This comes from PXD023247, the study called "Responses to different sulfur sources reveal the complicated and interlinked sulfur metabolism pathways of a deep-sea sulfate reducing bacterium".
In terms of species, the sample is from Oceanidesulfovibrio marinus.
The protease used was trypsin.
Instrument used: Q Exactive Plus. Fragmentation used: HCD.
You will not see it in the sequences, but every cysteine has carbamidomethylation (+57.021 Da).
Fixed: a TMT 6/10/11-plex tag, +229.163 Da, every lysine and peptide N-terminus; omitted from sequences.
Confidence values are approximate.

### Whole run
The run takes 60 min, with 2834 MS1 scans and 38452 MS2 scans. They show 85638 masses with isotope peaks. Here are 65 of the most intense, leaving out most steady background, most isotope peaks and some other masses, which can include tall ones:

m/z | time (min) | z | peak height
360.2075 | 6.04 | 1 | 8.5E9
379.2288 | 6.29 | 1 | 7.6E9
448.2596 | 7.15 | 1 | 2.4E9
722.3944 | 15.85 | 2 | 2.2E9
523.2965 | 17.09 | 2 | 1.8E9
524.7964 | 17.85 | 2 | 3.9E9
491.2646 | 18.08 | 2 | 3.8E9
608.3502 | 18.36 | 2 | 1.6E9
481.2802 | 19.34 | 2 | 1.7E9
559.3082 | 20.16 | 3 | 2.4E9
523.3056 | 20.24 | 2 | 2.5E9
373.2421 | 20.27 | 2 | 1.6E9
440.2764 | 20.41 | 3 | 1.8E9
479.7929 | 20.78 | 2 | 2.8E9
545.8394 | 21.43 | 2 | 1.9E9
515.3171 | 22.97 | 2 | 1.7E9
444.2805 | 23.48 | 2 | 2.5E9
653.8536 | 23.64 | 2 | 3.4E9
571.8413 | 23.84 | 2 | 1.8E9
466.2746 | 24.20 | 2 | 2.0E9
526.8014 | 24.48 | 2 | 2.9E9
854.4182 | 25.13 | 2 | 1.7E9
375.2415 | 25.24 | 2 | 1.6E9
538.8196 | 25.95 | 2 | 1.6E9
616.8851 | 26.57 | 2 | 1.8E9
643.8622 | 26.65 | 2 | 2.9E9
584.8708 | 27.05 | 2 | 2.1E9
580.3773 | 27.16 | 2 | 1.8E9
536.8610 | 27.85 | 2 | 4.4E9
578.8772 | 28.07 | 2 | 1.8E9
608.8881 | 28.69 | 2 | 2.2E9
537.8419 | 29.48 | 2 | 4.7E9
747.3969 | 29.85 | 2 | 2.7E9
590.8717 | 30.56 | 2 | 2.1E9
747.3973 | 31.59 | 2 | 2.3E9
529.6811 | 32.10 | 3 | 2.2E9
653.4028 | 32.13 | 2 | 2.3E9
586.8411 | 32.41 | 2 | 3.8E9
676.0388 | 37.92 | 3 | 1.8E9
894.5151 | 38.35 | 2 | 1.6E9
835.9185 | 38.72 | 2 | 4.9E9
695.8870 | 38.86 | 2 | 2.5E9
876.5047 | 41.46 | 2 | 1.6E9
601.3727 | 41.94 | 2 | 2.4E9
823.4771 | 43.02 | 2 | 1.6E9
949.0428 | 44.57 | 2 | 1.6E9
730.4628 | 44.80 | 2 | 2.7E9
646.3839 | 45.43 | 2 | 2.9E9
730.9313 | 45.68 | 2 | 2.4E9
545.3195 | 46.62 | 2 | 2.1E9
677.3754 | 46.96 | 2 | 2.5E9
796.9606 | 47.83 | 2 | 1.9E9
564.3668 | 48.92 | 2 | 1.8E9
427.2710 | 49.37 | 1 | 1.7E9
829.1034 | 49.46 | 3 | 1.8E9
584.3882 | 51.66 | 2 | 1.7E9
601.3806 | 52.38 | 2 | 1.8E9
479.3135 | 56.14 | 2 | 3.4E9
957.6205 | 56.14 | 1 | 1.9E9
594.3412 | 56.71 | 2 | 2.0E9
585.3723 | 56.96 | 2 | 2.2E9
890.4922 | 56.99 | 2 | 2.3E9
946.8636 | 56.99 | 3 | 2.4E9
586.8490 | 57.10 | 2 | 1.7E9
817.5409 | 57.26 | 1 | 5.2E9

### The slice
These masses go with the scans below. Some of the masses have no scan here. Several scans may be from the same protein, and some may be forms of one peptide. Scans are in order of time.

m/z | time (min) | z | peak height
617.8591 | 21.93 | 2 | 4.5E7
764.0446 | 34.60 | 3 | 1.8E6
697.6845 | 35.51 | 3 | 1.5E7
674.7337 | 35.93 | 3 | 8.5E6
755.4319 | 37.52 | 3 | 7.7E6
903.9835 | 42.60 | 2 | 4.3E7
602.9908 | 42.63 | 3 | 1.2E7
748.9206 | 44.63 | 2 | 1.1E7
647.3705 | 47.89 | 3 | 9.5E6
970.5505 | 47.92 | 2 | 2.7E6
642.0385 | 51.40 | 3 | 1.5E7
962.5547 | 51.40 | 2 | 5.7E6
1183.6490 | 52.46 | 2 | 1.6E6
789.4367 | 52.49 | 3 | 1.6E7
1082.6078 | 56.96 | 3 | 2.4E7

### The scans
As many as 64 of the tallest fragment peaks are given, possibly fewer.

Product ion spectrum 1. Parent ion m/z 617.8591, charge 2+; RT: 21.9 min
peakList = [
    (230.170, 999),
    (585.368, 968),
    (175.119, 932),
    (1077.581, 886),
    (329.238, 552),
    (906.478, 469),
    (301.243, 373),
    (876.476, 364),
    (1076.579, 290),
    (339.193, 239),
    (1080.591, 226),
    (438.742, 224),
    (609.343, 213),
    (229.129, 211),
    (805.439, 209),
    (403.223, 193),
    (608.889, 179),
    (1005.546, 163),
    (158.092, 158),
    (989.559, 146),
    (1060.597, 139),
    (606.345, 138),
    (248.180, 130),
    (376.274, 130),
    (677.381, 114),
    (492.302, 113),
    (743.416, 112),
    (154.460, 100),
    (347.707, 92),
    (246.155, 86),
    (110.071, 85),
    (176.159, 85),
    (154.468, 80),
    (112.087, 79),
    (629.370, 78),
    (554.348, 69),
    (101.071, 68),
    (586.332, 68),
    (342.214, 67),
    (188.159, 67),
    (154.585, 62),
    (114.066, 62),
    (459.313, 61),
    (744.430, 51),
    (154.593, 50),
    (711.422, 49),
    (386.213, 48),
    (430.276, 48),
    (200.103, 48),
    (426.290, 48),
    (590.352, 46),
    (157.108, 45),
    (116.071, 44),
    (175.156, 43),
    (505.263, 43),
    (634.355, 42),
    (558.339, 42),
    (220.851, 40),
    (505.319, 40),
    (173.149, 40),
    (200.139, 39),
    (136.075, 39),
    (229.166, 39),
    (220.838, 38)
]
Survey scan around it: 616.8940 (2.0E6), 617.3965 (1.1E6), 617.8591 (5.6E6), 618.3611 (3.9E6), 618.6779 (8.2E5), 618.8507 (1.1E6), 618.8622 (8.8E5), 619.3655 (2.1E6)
Ions assigned: 175.119 y1 +R | 246.155 y2 +A | 430.276 y4 +AI | 558.339 y5 +Q | 629.370 y6 +A | 743.416 y7 +N | 906.478 y8 +Y | 329.238 b1 +V | 492.302 b2 +Y | 606.345 b3 +N | 677.381 b4 +A | 805.439 b5 +Q | 876.476 b6 +A | 989.559 b7 +I | 1060.597 b8 +A | 157.108 y1-18 | 158.092 y1-17 | 229.129 y2-17 | 342.214 y3-17 | 301.243 a1 | 609.343 prec-17(2+) | 200.103 internal AQ | 101.071 Imm-Q | 112.087 Imm-R-17 | 136.075 Imm-Y | 230.170 tag ion
Best hit: VYNAQAIAR
Confidence in the match: 99%
Protein: PEP-CTERM system TPR-repeat protein PrsT (prsT, A0ABX6NBJ5)

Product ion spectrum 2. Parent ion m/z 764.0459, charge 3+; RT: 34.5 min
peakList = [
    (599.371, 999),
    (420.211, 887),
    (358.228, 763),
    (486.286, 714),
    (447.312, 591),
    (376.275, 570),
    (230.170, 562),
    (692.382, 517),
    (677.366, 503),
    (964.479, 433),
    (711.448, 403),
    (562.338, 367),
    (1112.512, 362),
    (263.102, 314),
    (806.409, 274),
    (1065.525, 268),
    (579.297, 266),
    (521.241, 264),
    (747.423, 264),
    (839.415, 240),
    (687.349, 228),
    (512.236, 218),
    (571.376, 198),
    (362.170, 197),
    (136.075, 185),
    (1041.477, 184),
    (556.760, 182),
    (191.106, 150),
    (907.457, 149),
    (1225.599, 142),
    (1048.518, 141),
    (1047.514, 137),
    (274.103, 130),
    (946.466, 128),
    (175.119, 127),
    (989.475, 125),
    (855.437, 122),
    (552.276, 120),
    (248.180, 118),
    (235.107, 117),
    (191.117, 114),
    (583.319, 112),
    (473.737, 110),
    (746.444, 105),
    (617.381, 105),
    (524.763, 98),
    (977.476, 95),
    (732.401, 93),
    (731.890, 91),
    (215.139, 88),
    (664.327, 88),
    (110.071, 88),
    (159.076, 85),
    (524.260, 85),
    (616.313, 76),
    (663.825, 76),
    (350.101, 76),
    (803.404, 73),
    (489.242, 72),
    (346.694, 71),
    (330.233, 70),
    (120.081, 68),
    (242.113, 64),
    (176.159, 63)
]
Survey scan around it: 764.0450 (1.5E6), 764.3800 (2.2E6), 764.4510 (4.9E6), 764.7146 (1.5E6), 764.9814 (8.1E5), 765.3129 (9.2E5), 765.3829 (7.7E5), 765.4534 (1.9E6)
Ions assigned: 376.275 y1 +K | 447.312 y2 +A | 562.338 y3 +D | 677.366 y4 +D | 806.409 y5 +E | 907.457 y6 +T | 964.479 y7 +G | 1065.525 y8 +T | 579.297 b3 +AYD | 692.382 b4 +L | 839.415 b5 +M(ox) | 1041.477 b7 +SD | 1112.512 b8 +A | 1225.599 b9 +L | 946.466 y7-18 | 473.737 y7-18(2+) | 1047.514 y8-18 | 524.260 y8-18(2+) | 977.476 b7-64 | 1048.518 b8-64 | 274.103 internal SDA | 350.101 internal M(ox)SD | 136.075 Imm-Y | 230.170 tag ion | 524.763 y8-18(2+) M+1
Best hit: AYDLM(ox)SDALTGTEDDAK
Confidence in the match: 99%
Protein: PEP-CTERM system TPR-repeat protein PrsT (prsT, A0ABX6NBJ5)

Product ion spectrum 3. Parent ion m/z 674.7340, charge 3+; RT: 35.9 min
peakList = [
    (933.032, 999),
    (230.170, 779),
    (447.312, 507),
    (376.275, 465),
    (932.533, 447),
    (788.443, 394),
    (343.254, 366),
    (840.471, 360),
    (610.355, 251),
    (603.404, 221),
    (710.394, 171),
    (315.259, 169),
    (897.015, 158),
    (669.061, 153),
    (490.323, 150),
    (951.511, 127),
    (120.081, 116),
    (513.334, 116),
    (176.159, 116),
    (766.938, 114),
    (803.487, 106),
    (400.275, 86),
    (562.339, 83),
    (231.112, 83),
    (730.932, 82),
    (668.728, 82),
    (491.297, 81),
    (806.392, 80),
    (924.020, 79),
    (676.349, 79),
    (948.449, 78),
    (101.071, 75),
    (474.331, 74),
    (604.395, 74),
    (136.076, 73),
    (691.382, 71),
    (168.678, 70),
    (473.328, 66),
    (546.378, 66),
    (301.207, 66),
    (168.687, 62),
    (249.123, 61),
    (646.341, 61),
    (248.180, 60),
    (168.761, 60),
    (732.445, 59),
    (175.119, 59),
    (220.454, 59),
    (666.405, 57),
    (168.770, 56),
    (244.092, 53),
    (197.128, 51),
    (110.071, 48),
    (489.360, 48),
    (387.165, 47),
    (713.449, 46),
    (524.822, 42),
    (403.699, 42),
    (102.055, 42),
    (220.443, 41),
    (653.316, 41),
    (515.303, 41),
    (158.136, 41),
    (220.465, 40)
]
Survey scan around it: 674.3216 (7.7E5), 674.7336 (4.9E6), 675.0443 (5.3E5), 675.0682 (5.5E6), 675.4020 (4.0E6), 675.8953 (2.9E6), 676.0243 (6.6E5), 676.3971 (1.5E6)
Ions assigned: 376.275 y1 +K | 447.312 y2 +A | 562.339 y3 +D | 691.382 y4 +E | 524.822 y5(2+) +K | 610.355 y7(2+) +GN | 710.394 y9(2+) +AE | 766.938 y10(2+) +L | 840.471 y11(2+) +F | 343.254 b1 +I | 490.323 b2 +F | 603.404 b3 +L | 803.487 b5 +AE | 666.405 b8(2+) +GNK | 730.932 b9(2+) +E | 788.443 b10(2+) +D | 315.259 a1 | 668.728 prec-18(3+) | 669.061 prec-17(3+) | 102.055 Imm-E | 120.081 Imm-F | 230.170 tag ion
Best hit: IFLAEGNKEDAK
Confidence in the match: 99%
Protein: PEP-CTERM system TPR-repeat protein PrsT (prsT, A0ABX6NBJ5)

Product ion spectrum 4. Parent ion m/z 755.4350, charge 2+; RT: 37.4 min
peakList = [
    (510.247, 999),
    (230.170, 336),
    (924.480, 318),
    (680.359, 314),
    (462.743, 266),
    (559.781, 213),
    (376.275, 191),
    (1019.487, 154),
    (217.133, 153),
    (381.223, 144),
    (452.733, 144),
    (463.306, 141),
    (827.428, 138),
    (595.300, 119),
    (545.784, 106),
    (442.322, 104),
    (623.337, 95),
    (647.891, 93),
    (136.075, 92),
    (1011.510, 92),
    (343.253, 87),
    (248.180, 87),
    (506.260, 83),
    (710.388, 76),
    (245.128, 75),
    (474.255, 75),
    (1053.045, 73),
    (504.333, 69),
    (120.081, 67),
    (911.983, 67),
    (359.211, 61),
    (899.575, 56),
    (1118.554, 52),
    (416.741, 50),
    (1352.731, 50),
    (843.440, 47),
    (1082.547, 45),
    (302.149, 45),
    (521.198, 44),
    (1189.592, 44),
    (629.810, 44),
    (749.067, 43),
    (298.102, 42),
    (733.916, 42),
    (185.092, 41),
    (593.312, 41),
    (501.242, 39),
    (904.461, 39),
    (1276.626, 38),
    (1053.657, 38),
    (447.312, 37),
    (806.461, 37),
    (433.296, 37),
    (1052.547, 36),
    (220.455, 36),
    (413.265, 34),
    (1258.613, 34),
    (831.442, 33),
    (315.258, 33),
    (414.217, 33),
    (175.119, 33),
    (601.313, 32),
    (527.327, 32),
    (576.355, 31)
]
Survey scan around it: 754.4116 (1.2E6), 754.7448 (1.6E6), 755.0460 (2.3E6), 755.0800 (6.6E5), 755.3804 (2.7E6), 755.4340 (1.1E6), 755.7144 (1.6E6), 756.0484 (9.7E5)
Ions assigned: no ion series assigned
Best hit: not identified

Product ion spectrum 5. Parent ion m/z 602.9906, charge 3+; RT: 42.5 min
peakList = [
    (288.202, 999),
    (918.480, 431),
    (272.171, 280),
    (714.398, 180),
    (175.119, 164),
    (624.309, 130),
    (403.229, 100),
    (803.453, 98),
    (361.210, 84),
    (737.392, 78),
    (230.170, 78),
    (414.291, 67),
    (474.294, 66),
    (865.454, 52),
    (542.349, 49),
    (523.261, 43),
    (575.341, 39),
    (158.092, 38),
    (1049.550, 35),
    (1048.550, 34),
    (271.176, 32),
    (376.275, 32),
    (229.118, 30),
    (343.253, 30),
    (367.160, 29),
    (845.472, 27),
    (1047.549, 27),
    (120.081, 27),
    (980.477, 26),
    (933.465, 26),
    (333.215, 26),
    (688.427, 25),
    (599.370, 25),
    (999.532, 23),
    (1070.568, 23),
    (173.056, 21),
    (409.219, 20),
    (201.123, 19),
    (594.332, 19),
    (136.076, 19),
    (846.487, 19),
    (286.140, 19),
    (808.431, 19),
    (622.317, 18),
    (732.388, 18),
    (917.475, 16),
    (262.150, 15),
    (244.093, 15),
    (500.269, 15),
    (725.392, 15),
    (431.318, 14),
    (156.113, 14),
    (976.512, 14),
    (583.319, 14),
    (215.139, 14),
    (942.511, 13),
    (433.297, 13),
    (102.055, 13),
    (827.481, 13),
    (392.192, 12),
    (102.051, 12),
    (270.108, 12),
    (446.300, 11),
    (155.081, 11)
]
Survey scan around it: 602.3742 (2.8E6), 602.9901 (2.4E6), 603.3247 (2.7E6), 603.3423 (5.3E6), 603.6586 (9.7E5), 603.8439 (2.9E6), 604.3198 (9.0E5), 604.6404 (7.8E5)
Ions assigned: 175.119 y1 +R | 262.150 y2 +S | 409.219 y3 +F | 523.261 y4 +N | 624.309 y5 +T | 737.392 y6 +L | 808.431 y7 +A | 865.454 y8 +G | 980.477 y9 +D | 343.253 b1 +L | 414.291 b2 +A | 542.349 b3 +Q | 599.370 b4 +G | 714.398 b5 +D | 827.481 b6 +L | 942.511 b7 +D | 999.532 b8 +G | 1070.568 b9 +A | 158.092 y1-17 | 392.192 y3-17 | 244.093 internal DGA | 286.140 internal GDL | 120.081 Imm-F | 230.170 tag ion
Best hit: LAQGDLDGALTNFSR
Confidence in the match: 99%
Protein: PEP-CTERM system TPR-repeat protein PrsT (prsT, A0ABX6NBJ5)
Likely interfering peptide: MITLDDLR, charge 2, m/z 603.34; its peaks: 288.202 y2 | 403.229 y3 | 474.294 b2 | 575.341 b3 | 688.427 b4 | 732.388 y6 | 803.453 b5 | 845.472 y7 | 918.480 b6

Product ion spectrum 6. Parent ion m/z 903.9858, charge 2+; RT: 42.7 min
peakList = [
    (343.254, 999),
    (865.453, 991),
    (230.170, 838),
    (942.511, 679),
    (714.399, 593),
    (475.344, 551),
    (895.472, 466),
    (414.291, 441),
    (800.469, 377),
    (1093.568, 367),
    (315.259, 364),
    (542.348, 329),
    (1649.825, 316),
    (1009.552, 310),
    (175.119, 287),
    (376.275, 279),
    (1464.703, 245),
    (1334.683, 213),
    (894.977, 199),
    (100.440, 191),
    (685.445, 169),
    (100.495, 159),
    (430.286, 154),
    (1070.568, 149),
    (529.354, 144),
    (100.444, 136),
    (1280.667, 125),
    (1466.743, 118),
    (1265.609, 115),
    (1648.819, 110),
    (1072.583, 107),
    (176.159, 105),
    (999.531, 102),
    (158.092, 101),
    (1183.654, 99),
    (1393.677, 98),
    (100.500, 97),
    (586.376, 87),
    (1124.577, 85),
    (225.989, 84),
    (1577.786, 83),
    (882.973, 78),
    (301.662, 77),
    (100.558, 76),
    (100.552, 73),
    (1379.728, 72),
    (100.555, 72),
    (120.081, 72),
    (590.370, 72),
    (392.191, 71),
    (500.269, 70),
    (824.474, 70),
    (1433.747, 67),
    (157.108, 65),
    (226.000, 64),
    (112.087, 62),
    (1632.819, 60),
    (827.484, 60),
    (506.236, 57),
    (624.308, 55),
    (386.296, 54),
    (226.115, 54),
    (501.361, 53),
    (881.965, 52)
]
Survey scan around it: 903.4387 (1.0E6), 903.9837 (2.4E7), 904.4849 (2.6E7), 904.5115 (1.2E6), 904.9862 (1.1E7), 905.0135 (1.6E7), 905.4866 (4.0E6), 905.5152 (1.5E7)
The same neutral mass as scan 5, in a different charge state and at about the same time. The peaks in common include scan 5's b5, b6, b7, b8, b9, y1, y5 and y8.
Ions assigned: 175.119 y1 +R | 624.308 y5 | 865.453 y8 +GAL | 1093.568 y10 +LD | 1265.609 y12 +GD | 1393.677 y13 +Q | 1464.703 y14 +A | 343.254 b1 +L | 414.291 b2 +A | 542.348 b3 +Q | 714.399 b5 +GD | 827.484 b6 +L | 942.511 b7 +D | 999.531 b8 +G | 1070.568 b9 +A | 1183.654 b10 +L | 157.108 y1-18 | 158.092 y1-17 | 392.191 y3-17 | 506.236 y4-17 | 315.259 a1 | 386.296 a2 | 894.977 prec-18(2+) | 895.472 prec-17(2+) | 112.087 Imm-R-17 | 120.081 Imm-F | 230.170 tag ion
Best hit: LAQGDLDGALTNFSR
Confidence in the match: 99%
Protein: PEP-CTERM system TPR-repeat protein PrsT (prsT, A0ABX6NBJ5)

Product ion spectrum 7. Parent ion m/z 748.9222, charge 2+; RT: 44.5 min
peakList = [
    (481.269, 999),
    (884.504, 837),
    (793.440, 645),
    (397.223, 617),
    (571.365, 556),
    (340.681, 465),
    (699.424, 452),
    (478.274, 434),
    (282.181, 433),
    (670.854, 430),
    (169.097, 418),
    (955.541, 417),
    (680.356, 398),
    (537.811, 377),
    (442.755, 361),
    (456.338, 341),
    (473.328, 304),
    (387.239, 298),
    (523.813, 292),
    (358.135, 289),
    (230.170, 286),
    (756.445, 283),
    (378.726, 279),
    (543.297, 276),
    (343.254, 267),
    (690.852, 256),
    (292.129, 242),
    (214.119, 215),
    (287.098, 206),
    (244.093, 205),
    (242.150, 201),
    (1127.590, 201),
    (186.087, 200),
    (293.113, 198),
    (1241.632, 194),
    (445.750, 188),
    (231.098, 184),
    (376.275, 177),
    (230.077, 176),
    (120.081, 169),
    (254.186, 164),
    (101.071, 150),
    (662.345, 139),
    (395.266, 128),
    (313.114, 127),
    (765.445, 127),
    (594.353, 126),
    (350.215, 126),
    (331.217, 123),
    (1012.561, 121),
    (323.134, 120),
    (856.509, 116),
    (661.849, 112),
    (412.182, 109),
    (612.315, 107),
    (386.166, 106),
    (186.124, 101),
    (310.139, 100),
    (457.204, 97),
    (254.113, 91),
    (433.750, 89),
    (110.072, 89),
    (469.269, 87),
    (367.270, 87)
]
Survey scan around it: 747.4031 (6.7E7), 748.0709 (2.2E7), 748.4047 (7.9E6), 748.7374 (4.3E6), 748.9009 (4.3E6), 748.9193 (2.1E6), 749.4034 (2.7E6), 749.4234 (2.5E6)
Ions assigned: 310.139 y2 +QY | 331.217 b1 +T | 543.297 b3 +PD | 680.356 b4 +H | 793.440 b5 +L | 397.223 b5(2+) | 445.750 b6(2+) +P | 481.269 b7(2+) +A | 537.811 b8(2+) +I | 594.353 b9(2+) +L | 292.129 y2-18 | 293.113 y2-17 | 662.345 b4-18 | 765.445 a5 | 282.181 internal LPA | 395.266 internal LPAI | 101.071 Imm-Q | 110.072 Imm-H | 230.170 tag ion
Best hit: TPDHLPAILQY
Confidence in the match: 99%
Protein: PEP-CTERM system TPR-repeat protein PrsT (prsT, A0ABX6NBJ5)

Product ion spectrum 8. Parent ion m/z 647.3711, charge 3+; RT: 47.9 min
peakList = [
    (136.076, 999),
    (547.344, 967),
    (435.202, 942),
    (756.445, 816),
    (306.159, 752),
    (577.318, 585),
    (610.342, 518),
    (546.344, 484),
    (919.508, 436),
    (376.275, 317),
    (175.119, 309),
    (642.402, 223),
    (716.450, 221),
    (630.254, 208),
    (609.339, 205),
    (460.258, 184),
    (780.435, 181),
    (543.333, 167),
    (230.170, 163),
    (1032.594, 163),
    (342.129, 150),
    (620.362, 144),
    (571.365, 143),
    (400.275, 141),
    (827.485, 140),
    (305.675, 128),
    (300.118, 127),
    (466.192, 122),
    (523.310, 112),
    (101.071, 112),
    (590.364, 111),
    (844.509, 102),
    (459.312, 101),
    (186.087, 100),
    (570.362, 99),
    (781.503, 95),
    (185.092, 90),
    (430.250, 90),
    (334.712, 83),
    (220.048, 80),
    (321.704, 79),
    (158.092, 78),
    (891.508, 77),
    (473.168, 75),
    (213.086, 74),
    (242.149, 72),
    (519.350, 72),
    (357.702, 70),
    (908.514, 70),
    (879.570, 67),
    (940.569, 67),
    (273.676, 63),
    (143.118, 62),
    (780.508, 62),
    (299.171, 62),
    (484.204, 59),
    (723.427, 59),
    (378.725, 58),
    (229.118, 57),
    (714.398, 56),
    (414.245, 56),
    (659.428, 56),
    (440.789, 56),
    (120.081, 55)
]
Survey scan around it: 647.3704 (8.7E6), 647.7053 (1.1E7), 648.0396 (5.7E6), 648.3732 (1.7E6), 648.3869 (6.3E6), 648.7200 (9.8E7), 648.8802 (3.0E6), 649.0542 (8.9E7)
Ions assigned: 376.275 y1 +K | 523.310 y2 +M(ox) | 610.342 y3 +S | 305.675 y3(2+) | 723.427 y4 +I | 908.514 y6 +QG | 543.333 b3 +LEA | 642.402 b4 +V | 756.445 b5 +N | 919.508 b6 +Y | 1032.594 b7 +L | 459.312 y2-64 | 546.344 y3-64 | 273.676 y3-64(2+) | 659.428 y4-64 | 716.450 y5-64 | 844.509 y6-64 | 891.508 a6 | 299.171 internal LQG | 101.071 Imm-Q | 136.076 Imm-Y | 230.170 tag ion
Best hit: LEAVNYLQGISM(ox)K
Confidence in the match: 99%
Protein: PEP-CTERM system TPR-repeat protein PrsT (prsT, A0ABX6NBJ5)

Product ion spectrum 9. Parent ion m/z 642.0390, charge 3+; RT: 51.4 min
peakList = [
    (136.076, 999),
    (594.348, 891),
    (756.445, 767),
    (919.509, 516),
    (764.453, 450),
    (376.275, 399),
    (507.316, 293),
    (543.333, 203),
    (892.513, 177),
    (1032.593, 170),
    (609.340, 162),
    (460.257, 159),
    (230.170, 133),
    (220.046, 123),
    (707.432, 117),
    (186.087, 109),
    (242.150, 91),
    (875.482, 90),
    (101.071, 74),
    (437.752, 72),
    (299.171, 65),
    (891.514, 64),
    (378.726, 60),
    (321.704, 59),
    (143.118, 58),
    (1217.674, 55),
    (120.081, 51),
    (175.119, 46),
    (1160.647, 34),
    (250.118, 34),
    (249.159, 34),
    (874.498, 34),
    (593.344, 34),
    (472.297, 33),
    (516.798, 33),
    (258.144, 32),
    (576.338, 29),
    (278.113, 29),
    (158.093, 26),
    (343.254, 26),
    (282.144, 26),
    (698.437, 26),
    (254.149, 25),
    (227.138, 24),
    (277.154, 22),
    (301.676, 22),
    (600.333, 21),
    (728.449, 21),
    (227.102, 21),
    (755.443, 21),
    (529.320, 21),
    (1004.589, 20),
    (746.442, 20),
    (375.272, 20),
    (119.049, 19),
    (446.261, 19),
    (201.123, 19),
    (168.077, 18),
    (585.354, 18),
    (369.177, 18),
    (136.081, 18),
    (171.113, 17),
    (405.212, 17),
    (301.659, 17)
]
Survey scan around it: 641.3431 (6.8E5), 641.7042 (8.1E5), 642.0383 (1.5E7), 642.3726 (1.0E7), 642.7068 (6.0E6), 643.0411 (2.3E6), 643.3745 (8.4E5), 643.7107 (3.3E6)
Against scan 8, this peptide measures about 16.00 Da lighter. Recurring here: scan 8's b3, b5, b6, b7 and y1. Shifted by that mass: that scan's y2 to 507.316, y3 to 594.348, y4 to 707.432, y6 to 892.513.
Ions assigned: 376.275 y1 +K | 507.316 y2 +M | 594.348 y3 +S | 707.432 y4 +I | 764.453 y5 +G | 892.513 y6 +Q | 343.254 b1 +L | 472.297 b2 +E | 543.333 b3 +A | 756.445 b5 +VN | 919.509 b6 +Y | 1032.593 b7 +L | 1160.647 b8 +Q | 1217.674 b9 +G | 576.338 y3-18 | 746.442 y5-18 | 874.498 y6-18 | 875.482 y6-17 | 437.752 y6-18(2+) | 728.449 a5 | 891.514 a6 | 143.118 internal AV-28 | 158.093 internal QG-28 | 171.113 internal AV | 186.087 internal QG | 201.123 internal IS | 242.150 internal LQ | 249.159 internal YL-28 | 250.118 internal NY-28 | 258.144 internal GIS | 277.154 internal YL | 278.113 internal NY | 299.171 internal LQG | 405.212 internal YLQ | 101.071 Imm-Q | 136.076 Imm-Y | 230.170 tag ion
Best hit: LEAVNYLQGISMK
Confidence in the match: 99%
Protein: PEP-CTERM system TPR-repeat protein PrsT (prsT, A0ABX6NBJ5)

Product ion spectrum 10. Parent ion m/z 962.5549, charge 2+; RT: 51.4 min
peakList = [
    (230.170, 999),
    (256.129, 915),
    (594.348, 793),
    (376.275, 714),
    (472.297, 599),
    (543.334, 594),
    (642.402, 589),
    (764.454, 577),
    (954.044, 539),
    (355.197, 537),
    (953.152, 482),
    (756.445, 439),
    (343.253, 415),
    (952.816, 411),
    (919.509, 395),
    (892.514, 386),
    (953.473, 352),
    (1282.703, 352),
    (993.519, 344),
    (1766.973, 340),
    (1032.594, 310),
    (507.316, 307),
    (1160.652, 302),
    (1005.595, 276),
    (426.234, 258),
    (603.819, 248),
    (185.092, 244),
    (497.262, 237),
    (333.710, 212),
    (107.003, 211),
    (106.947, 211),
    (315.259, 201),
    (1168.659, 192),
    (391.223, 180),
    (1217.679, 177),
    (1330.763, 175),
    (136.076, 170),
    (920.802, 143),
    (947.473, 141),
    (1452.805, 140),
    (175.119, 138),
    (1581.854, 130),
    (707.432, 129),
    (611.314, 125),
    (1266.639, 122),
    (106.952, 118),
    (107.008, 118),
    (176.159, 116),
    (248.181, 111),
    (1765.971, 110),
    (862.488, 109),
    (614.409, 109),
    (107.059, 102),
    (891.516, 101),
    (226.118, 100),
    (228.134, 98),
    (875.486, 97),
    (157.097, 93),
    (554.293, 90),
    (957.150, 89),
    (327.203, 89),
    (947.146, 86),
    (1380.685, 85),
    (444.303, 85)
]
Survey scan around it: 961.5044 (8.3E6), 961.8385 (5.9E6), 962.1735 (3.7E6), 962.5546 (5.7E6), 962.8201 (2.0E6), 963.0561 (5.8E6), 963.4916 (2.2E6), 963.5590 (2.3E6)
The same neutral mass as scan 9, in a different charge state and at about the same time. Recurring here: scan 9's b8, b9, y1, y2, y3, y4, y5 and y6.
Ions assigned: 376.275 y1 +K | 507.316 y2 +M | 594.348 y3 +S | 707.432 y4 +I | 764.454 y5 +G | 892.514 y6 +Q | 1005.595 y7 +L | 1168.659 y8 +Y | 1282.703 y9 +N | 1452.805 y11 +AV | 1581.854 y12 +E | 343.253 b1 +L | 472.297 b2 +E | 543.334 b3 +A | 642.402 b4 +V | 756.445 b5 +N | 919.509 b6 +Y | 1032.594 b7 +L | 1160.652 b8 +Q | 1217.679 b9 +G | 1330.763 b10 +I | 875.486 y6-17 | 315.259 a1 | 444.303 a2 | 614.409 a4 | 891.516 a6 | 954.044 prec-17(2+) | 136.076 Imm-Y | 230.170 tag ion
Best hit: LEAVNYLQGISMK
Confidence in the match: 99%
Protein: PEP-CTERM system TPR-repeat protein PrsT (prsT, A0ABX6NBJ5)

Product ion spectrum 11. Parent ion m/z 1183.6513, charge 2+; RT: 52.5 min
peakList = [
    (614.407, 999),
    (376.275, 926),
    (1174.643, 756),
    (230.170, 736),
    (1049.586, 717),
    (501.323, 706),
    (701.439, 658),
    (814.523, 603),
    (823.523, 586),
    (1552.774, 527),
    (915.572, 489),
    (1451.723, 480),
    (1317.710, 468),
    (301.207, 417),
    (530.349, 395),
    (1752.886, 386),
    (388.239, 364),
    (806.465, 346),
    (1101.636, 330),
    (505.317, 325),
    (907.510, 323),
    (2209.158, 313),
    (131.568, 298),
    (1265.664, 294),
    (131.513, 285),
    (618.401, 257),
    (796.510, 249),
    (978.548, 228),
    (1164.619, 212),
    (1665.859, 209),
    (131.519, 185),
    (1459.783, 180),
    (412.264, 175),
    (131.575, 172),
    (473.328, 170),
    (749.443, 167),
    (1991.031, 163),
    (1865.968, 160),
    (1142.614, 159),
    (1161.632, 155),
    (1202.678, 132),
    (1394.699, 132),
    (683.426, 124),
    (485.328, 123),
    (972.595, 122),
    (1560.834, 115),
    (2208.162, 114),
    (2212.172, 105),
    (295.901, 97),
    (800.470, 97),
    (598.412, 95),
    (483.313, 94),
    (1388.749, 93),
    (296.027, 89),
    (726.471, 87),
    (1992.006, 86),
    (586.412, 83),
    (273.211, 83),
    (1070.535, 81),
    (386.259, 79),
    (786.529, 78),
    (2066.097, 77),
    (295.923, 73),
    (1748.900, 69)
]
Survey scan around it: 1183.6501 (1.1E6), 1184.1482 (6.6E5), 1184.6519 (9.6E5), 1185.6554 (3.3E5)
Ions assigned: 376.275 y1 +K | 505.317 y2 +E | 618.401 y3 +L | 749.443 y4 +M | 806.465 y5 +G | 907.510 y6 +T | 978.548 y7 +A | 1049.586 y8 +A | 1164.619 y9 +D | 1265.664 y10 +T | 1394.699 y11 +E | 1451.723 y12 +G | 1552.774 y13 +T | 1665.859 y14 +L | 1752.886 y15 +S | 1865.968 y16 +L | 2066.097 y18 +SL | 301.207 b1 +A | 388.239 b2 +S | 501.323 b3 +L | 614.407 b4 +L | 701.439 b5 +S | 814.523 b6 +L | 915.572 b7 +T | 972.595 b8 +G | 1101.636 b9 +E | 1202.678 b10 +T | 1317.710 b11 +D | 1388.749 b12 +A | 1459.783 b13 +A | 1560.834 b14 +T | 1748.900 b16 +GM | 1991.031 b18 +LE | 483.313 b3-18 | 683.426 b5-18 | 796.510 b6-18 | 273.211 a1 | 473.328 a3 | 586.412 a4 | 786.529 a6 | 1174.643 prec-18(2+) | 230.170 tag ion
Best hit: ASLLSLTGETDAATGMLEK
Confidence in the match: 99%
Protein: PEP-CTERM system TPR-repeat protein PrsT (prsT, A0ABX6NBJ5)

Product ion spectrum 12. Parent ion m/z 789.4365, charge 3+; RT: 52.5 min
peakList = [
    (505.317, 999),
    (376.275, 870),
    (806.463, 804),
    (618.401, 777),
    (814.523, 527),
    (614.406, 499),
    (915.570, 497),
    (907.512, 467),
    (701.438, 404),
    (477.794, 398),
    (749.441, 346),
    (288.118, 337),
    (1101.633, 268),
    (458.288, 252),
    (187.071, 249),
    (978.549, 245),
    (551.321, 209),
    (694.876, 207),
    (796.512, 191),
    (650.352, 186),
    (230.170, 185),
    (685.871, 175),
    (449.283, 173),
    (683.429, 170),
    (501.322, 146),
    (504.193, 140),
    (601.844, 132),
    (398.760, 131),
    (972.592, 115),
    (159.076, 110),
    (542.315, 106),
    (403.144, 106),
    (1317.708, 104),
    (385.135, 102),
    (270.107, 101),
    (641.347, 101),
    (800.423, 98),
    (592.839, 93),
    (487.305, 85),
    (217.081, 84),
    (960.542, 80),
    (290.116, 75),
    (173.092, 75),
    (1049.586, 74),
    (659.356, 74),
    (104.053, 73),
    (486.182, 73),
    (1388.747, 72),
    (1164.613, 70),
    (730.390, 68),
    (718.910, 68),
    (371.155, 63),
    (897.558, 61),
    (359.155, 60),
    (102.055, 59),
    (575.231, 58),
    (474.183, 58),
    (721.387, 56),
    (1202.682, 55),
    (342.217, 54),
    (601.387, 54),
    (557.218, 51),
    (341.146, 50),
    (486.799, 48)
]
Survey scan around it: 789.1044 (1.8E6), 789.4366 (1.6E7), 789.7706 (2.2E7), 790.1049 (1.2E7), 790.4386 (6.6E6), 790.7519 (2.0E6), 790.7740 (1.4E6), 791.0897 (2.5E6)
Same neutral mass as scan 11, at another charge and at about the same time. Recurring here: scan 11's y2, y3, y4, y5, y6, y7, y8 and y9.
Ions assigned: 376.275 y1 +K | 505.317 y2 +E | 618.401 y3 +L | 749.441 y4 +M | 806.463 y5 +G | 907.512 y6 +T | 978.549 y7 +A | 1049.586 y8 +A | 1164.613 y9 +D | 501.322 b3 +ASL | 614.406 b4 +L | 701.438 b5 +S | 814.523 b6 +L | 915.570 b7 +T | 972.592 b8 +G | 1101.633 b9 +E | 1202.682 b10 +T | 1317.708 b11 +D | 1388.747 b12 +A | 487.305 y2-18 | 960.542 y7-18 | 683.429 b5-18 | 796.512 b6-18 | 897.558 b7-18 | 159.076 internal TG | 173.092 internal AT | 187.071 internal GE | 217.081 internal TD | 270.107 internal TGE-18 | 288.118 internal TGE | 290.116 internal TGM | 359.155 internal TDAA | 403.144 internal GETD | 102.055 Imm-E | 104.053 Imm-M | 230.170 tag ion
Best hit: ASLLSLTGETDAATGMLEK
Confidence in the match: 99%
Protein: PEP-CTERM system TPR-repeat protein PrsT (prsT, A0ABX6NBJ5)

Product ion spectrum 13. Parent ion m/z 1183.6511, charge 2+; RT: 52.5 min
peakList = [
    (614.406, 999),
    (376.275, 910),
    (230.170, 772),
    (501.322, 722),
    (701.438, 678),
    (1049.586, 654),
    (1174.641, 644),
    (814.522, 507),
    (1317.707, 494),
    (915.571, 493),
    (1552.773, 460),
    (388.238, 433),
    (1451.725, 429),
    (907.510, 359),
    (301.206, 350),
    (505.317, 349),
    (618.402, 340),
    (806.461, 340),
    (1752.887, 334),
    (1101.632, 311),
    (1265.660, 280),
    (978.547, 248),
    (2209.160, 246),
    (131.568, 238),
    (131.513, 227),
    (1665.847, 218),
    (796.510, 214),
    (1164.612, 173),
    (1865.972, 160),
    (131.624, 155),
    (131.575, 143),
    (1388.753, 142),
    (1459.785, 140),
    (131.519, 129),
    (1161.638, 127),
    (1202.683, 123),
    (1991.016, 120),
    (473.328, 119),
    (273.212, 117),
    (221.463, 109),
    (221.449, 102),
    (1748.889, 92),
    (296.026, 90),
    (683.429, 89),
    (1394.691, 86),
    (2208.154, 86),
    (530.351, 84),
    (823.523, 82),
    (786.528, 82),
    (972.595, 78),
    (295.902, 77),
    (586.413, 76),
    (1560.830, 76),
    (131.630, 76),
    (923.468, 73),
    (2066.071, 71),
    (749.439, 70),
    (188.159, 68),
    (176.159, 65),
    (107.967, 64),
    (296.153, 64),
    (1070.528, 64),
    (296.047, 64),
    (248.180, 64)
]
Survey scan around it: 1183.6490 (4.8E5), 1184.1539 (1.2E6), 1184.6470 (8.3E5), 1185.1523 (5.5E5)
Same neutral mass as scan 12, in a different charge state and at about the same time. The peaks in common include that scan's y2, y3, y4, y5, y6, y7, y8 and y9.
Ions assigned: 376.275 y1 +K | 505.317 y2 +E | 618.402 y3 +L | 749.439 y4 +M | 806.461 y5 +G | 907.510 y6 +T | 978.547 y7 +A | 1049.586 y8 +A | 1164.612 y9 +D | 1265.660 y10 +T | 1394.691 y11 +E | 1451.725 y12 +G | 1552.773 y13 +T | 1665.847 y14 +L | 1752.887 y15 +S | 1865.972 y16 +L | 2066.071 y18 +SL | 301.206 b1 +A | 388.238 b2 +S | 501.322 b3 +L | 614.406 b4 +L | 701.438 b5 +S | 814.522 b6 +L | 915.571 b7 +T | 972.595 b8 +G | 1101.632 b9 +E | 1202.683 b10 +T | 1317.707 b11 +D | 1388.753 b12 +A | 1459.785 b13 +A | 1560.830 b14 +T | 1748.889 b16 +GM | 1991.016 b18 +LE | 683.429 b5-18 | 796.510 b6-18 | 273.212 a1 | 473.328 a3 | 586.413 a4 | 786.528 a6 | 1174.641 prec-18(2+) | 230.170 tag ion
Best hit: ASLLSLTGETDAATGMLEK
Confidence in the match: 99%
Protein: PEP-CTERM system TPR-repeat protein PrsT (prsT, A0ABX6NBJ5)

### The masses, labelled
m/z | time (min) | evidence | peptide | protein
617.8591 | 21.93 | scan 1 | VYNAQAIAR | prsT
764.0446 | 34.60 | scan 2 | AYDLM(ox)SDALTGTEDDAK | prsT
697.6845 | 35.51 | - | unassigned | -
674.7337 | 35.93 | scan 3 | IFLAEGNKEDAK | prsT
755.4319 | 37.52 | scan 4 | unassigned | -
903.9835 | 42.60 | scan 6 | LAQGDLDGALTNFSR | prsT
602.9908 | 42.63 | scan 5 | LAQGDLDGALTNFSR | prsT
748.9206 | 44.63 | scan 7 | TPDHLPAILQY | prsT
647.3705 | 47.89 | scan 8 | LEAVNYLQGISM(ox)K | prsT
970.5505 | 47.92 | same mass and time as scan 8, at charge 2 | LEAVNYLQGISM(ox)K | prsT
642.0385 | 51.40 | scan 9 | LEAVNYLQGISMK | prsT
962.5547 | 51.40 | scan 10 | LEAVNYLQGISMK | prsT
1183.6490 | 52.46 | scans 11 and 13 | ASLLSLTGETDAATGMLEK | prsT
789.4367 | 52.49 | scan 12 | ASLLSLTGETDAATGMLEK | prsT
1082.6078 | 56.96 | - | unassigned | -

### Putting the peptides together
- Scans 1, 2, 3, 5, 6, 7, 8, 9, 10, 11, 12 and 13: 7 peptides of PEP-CTERM system TPR-repeat protein PrsT (prsT, A0ABX6NBJ5). These scans cover residues 529-554, 587-598, 608-637 and 689-716 of its 966 residues.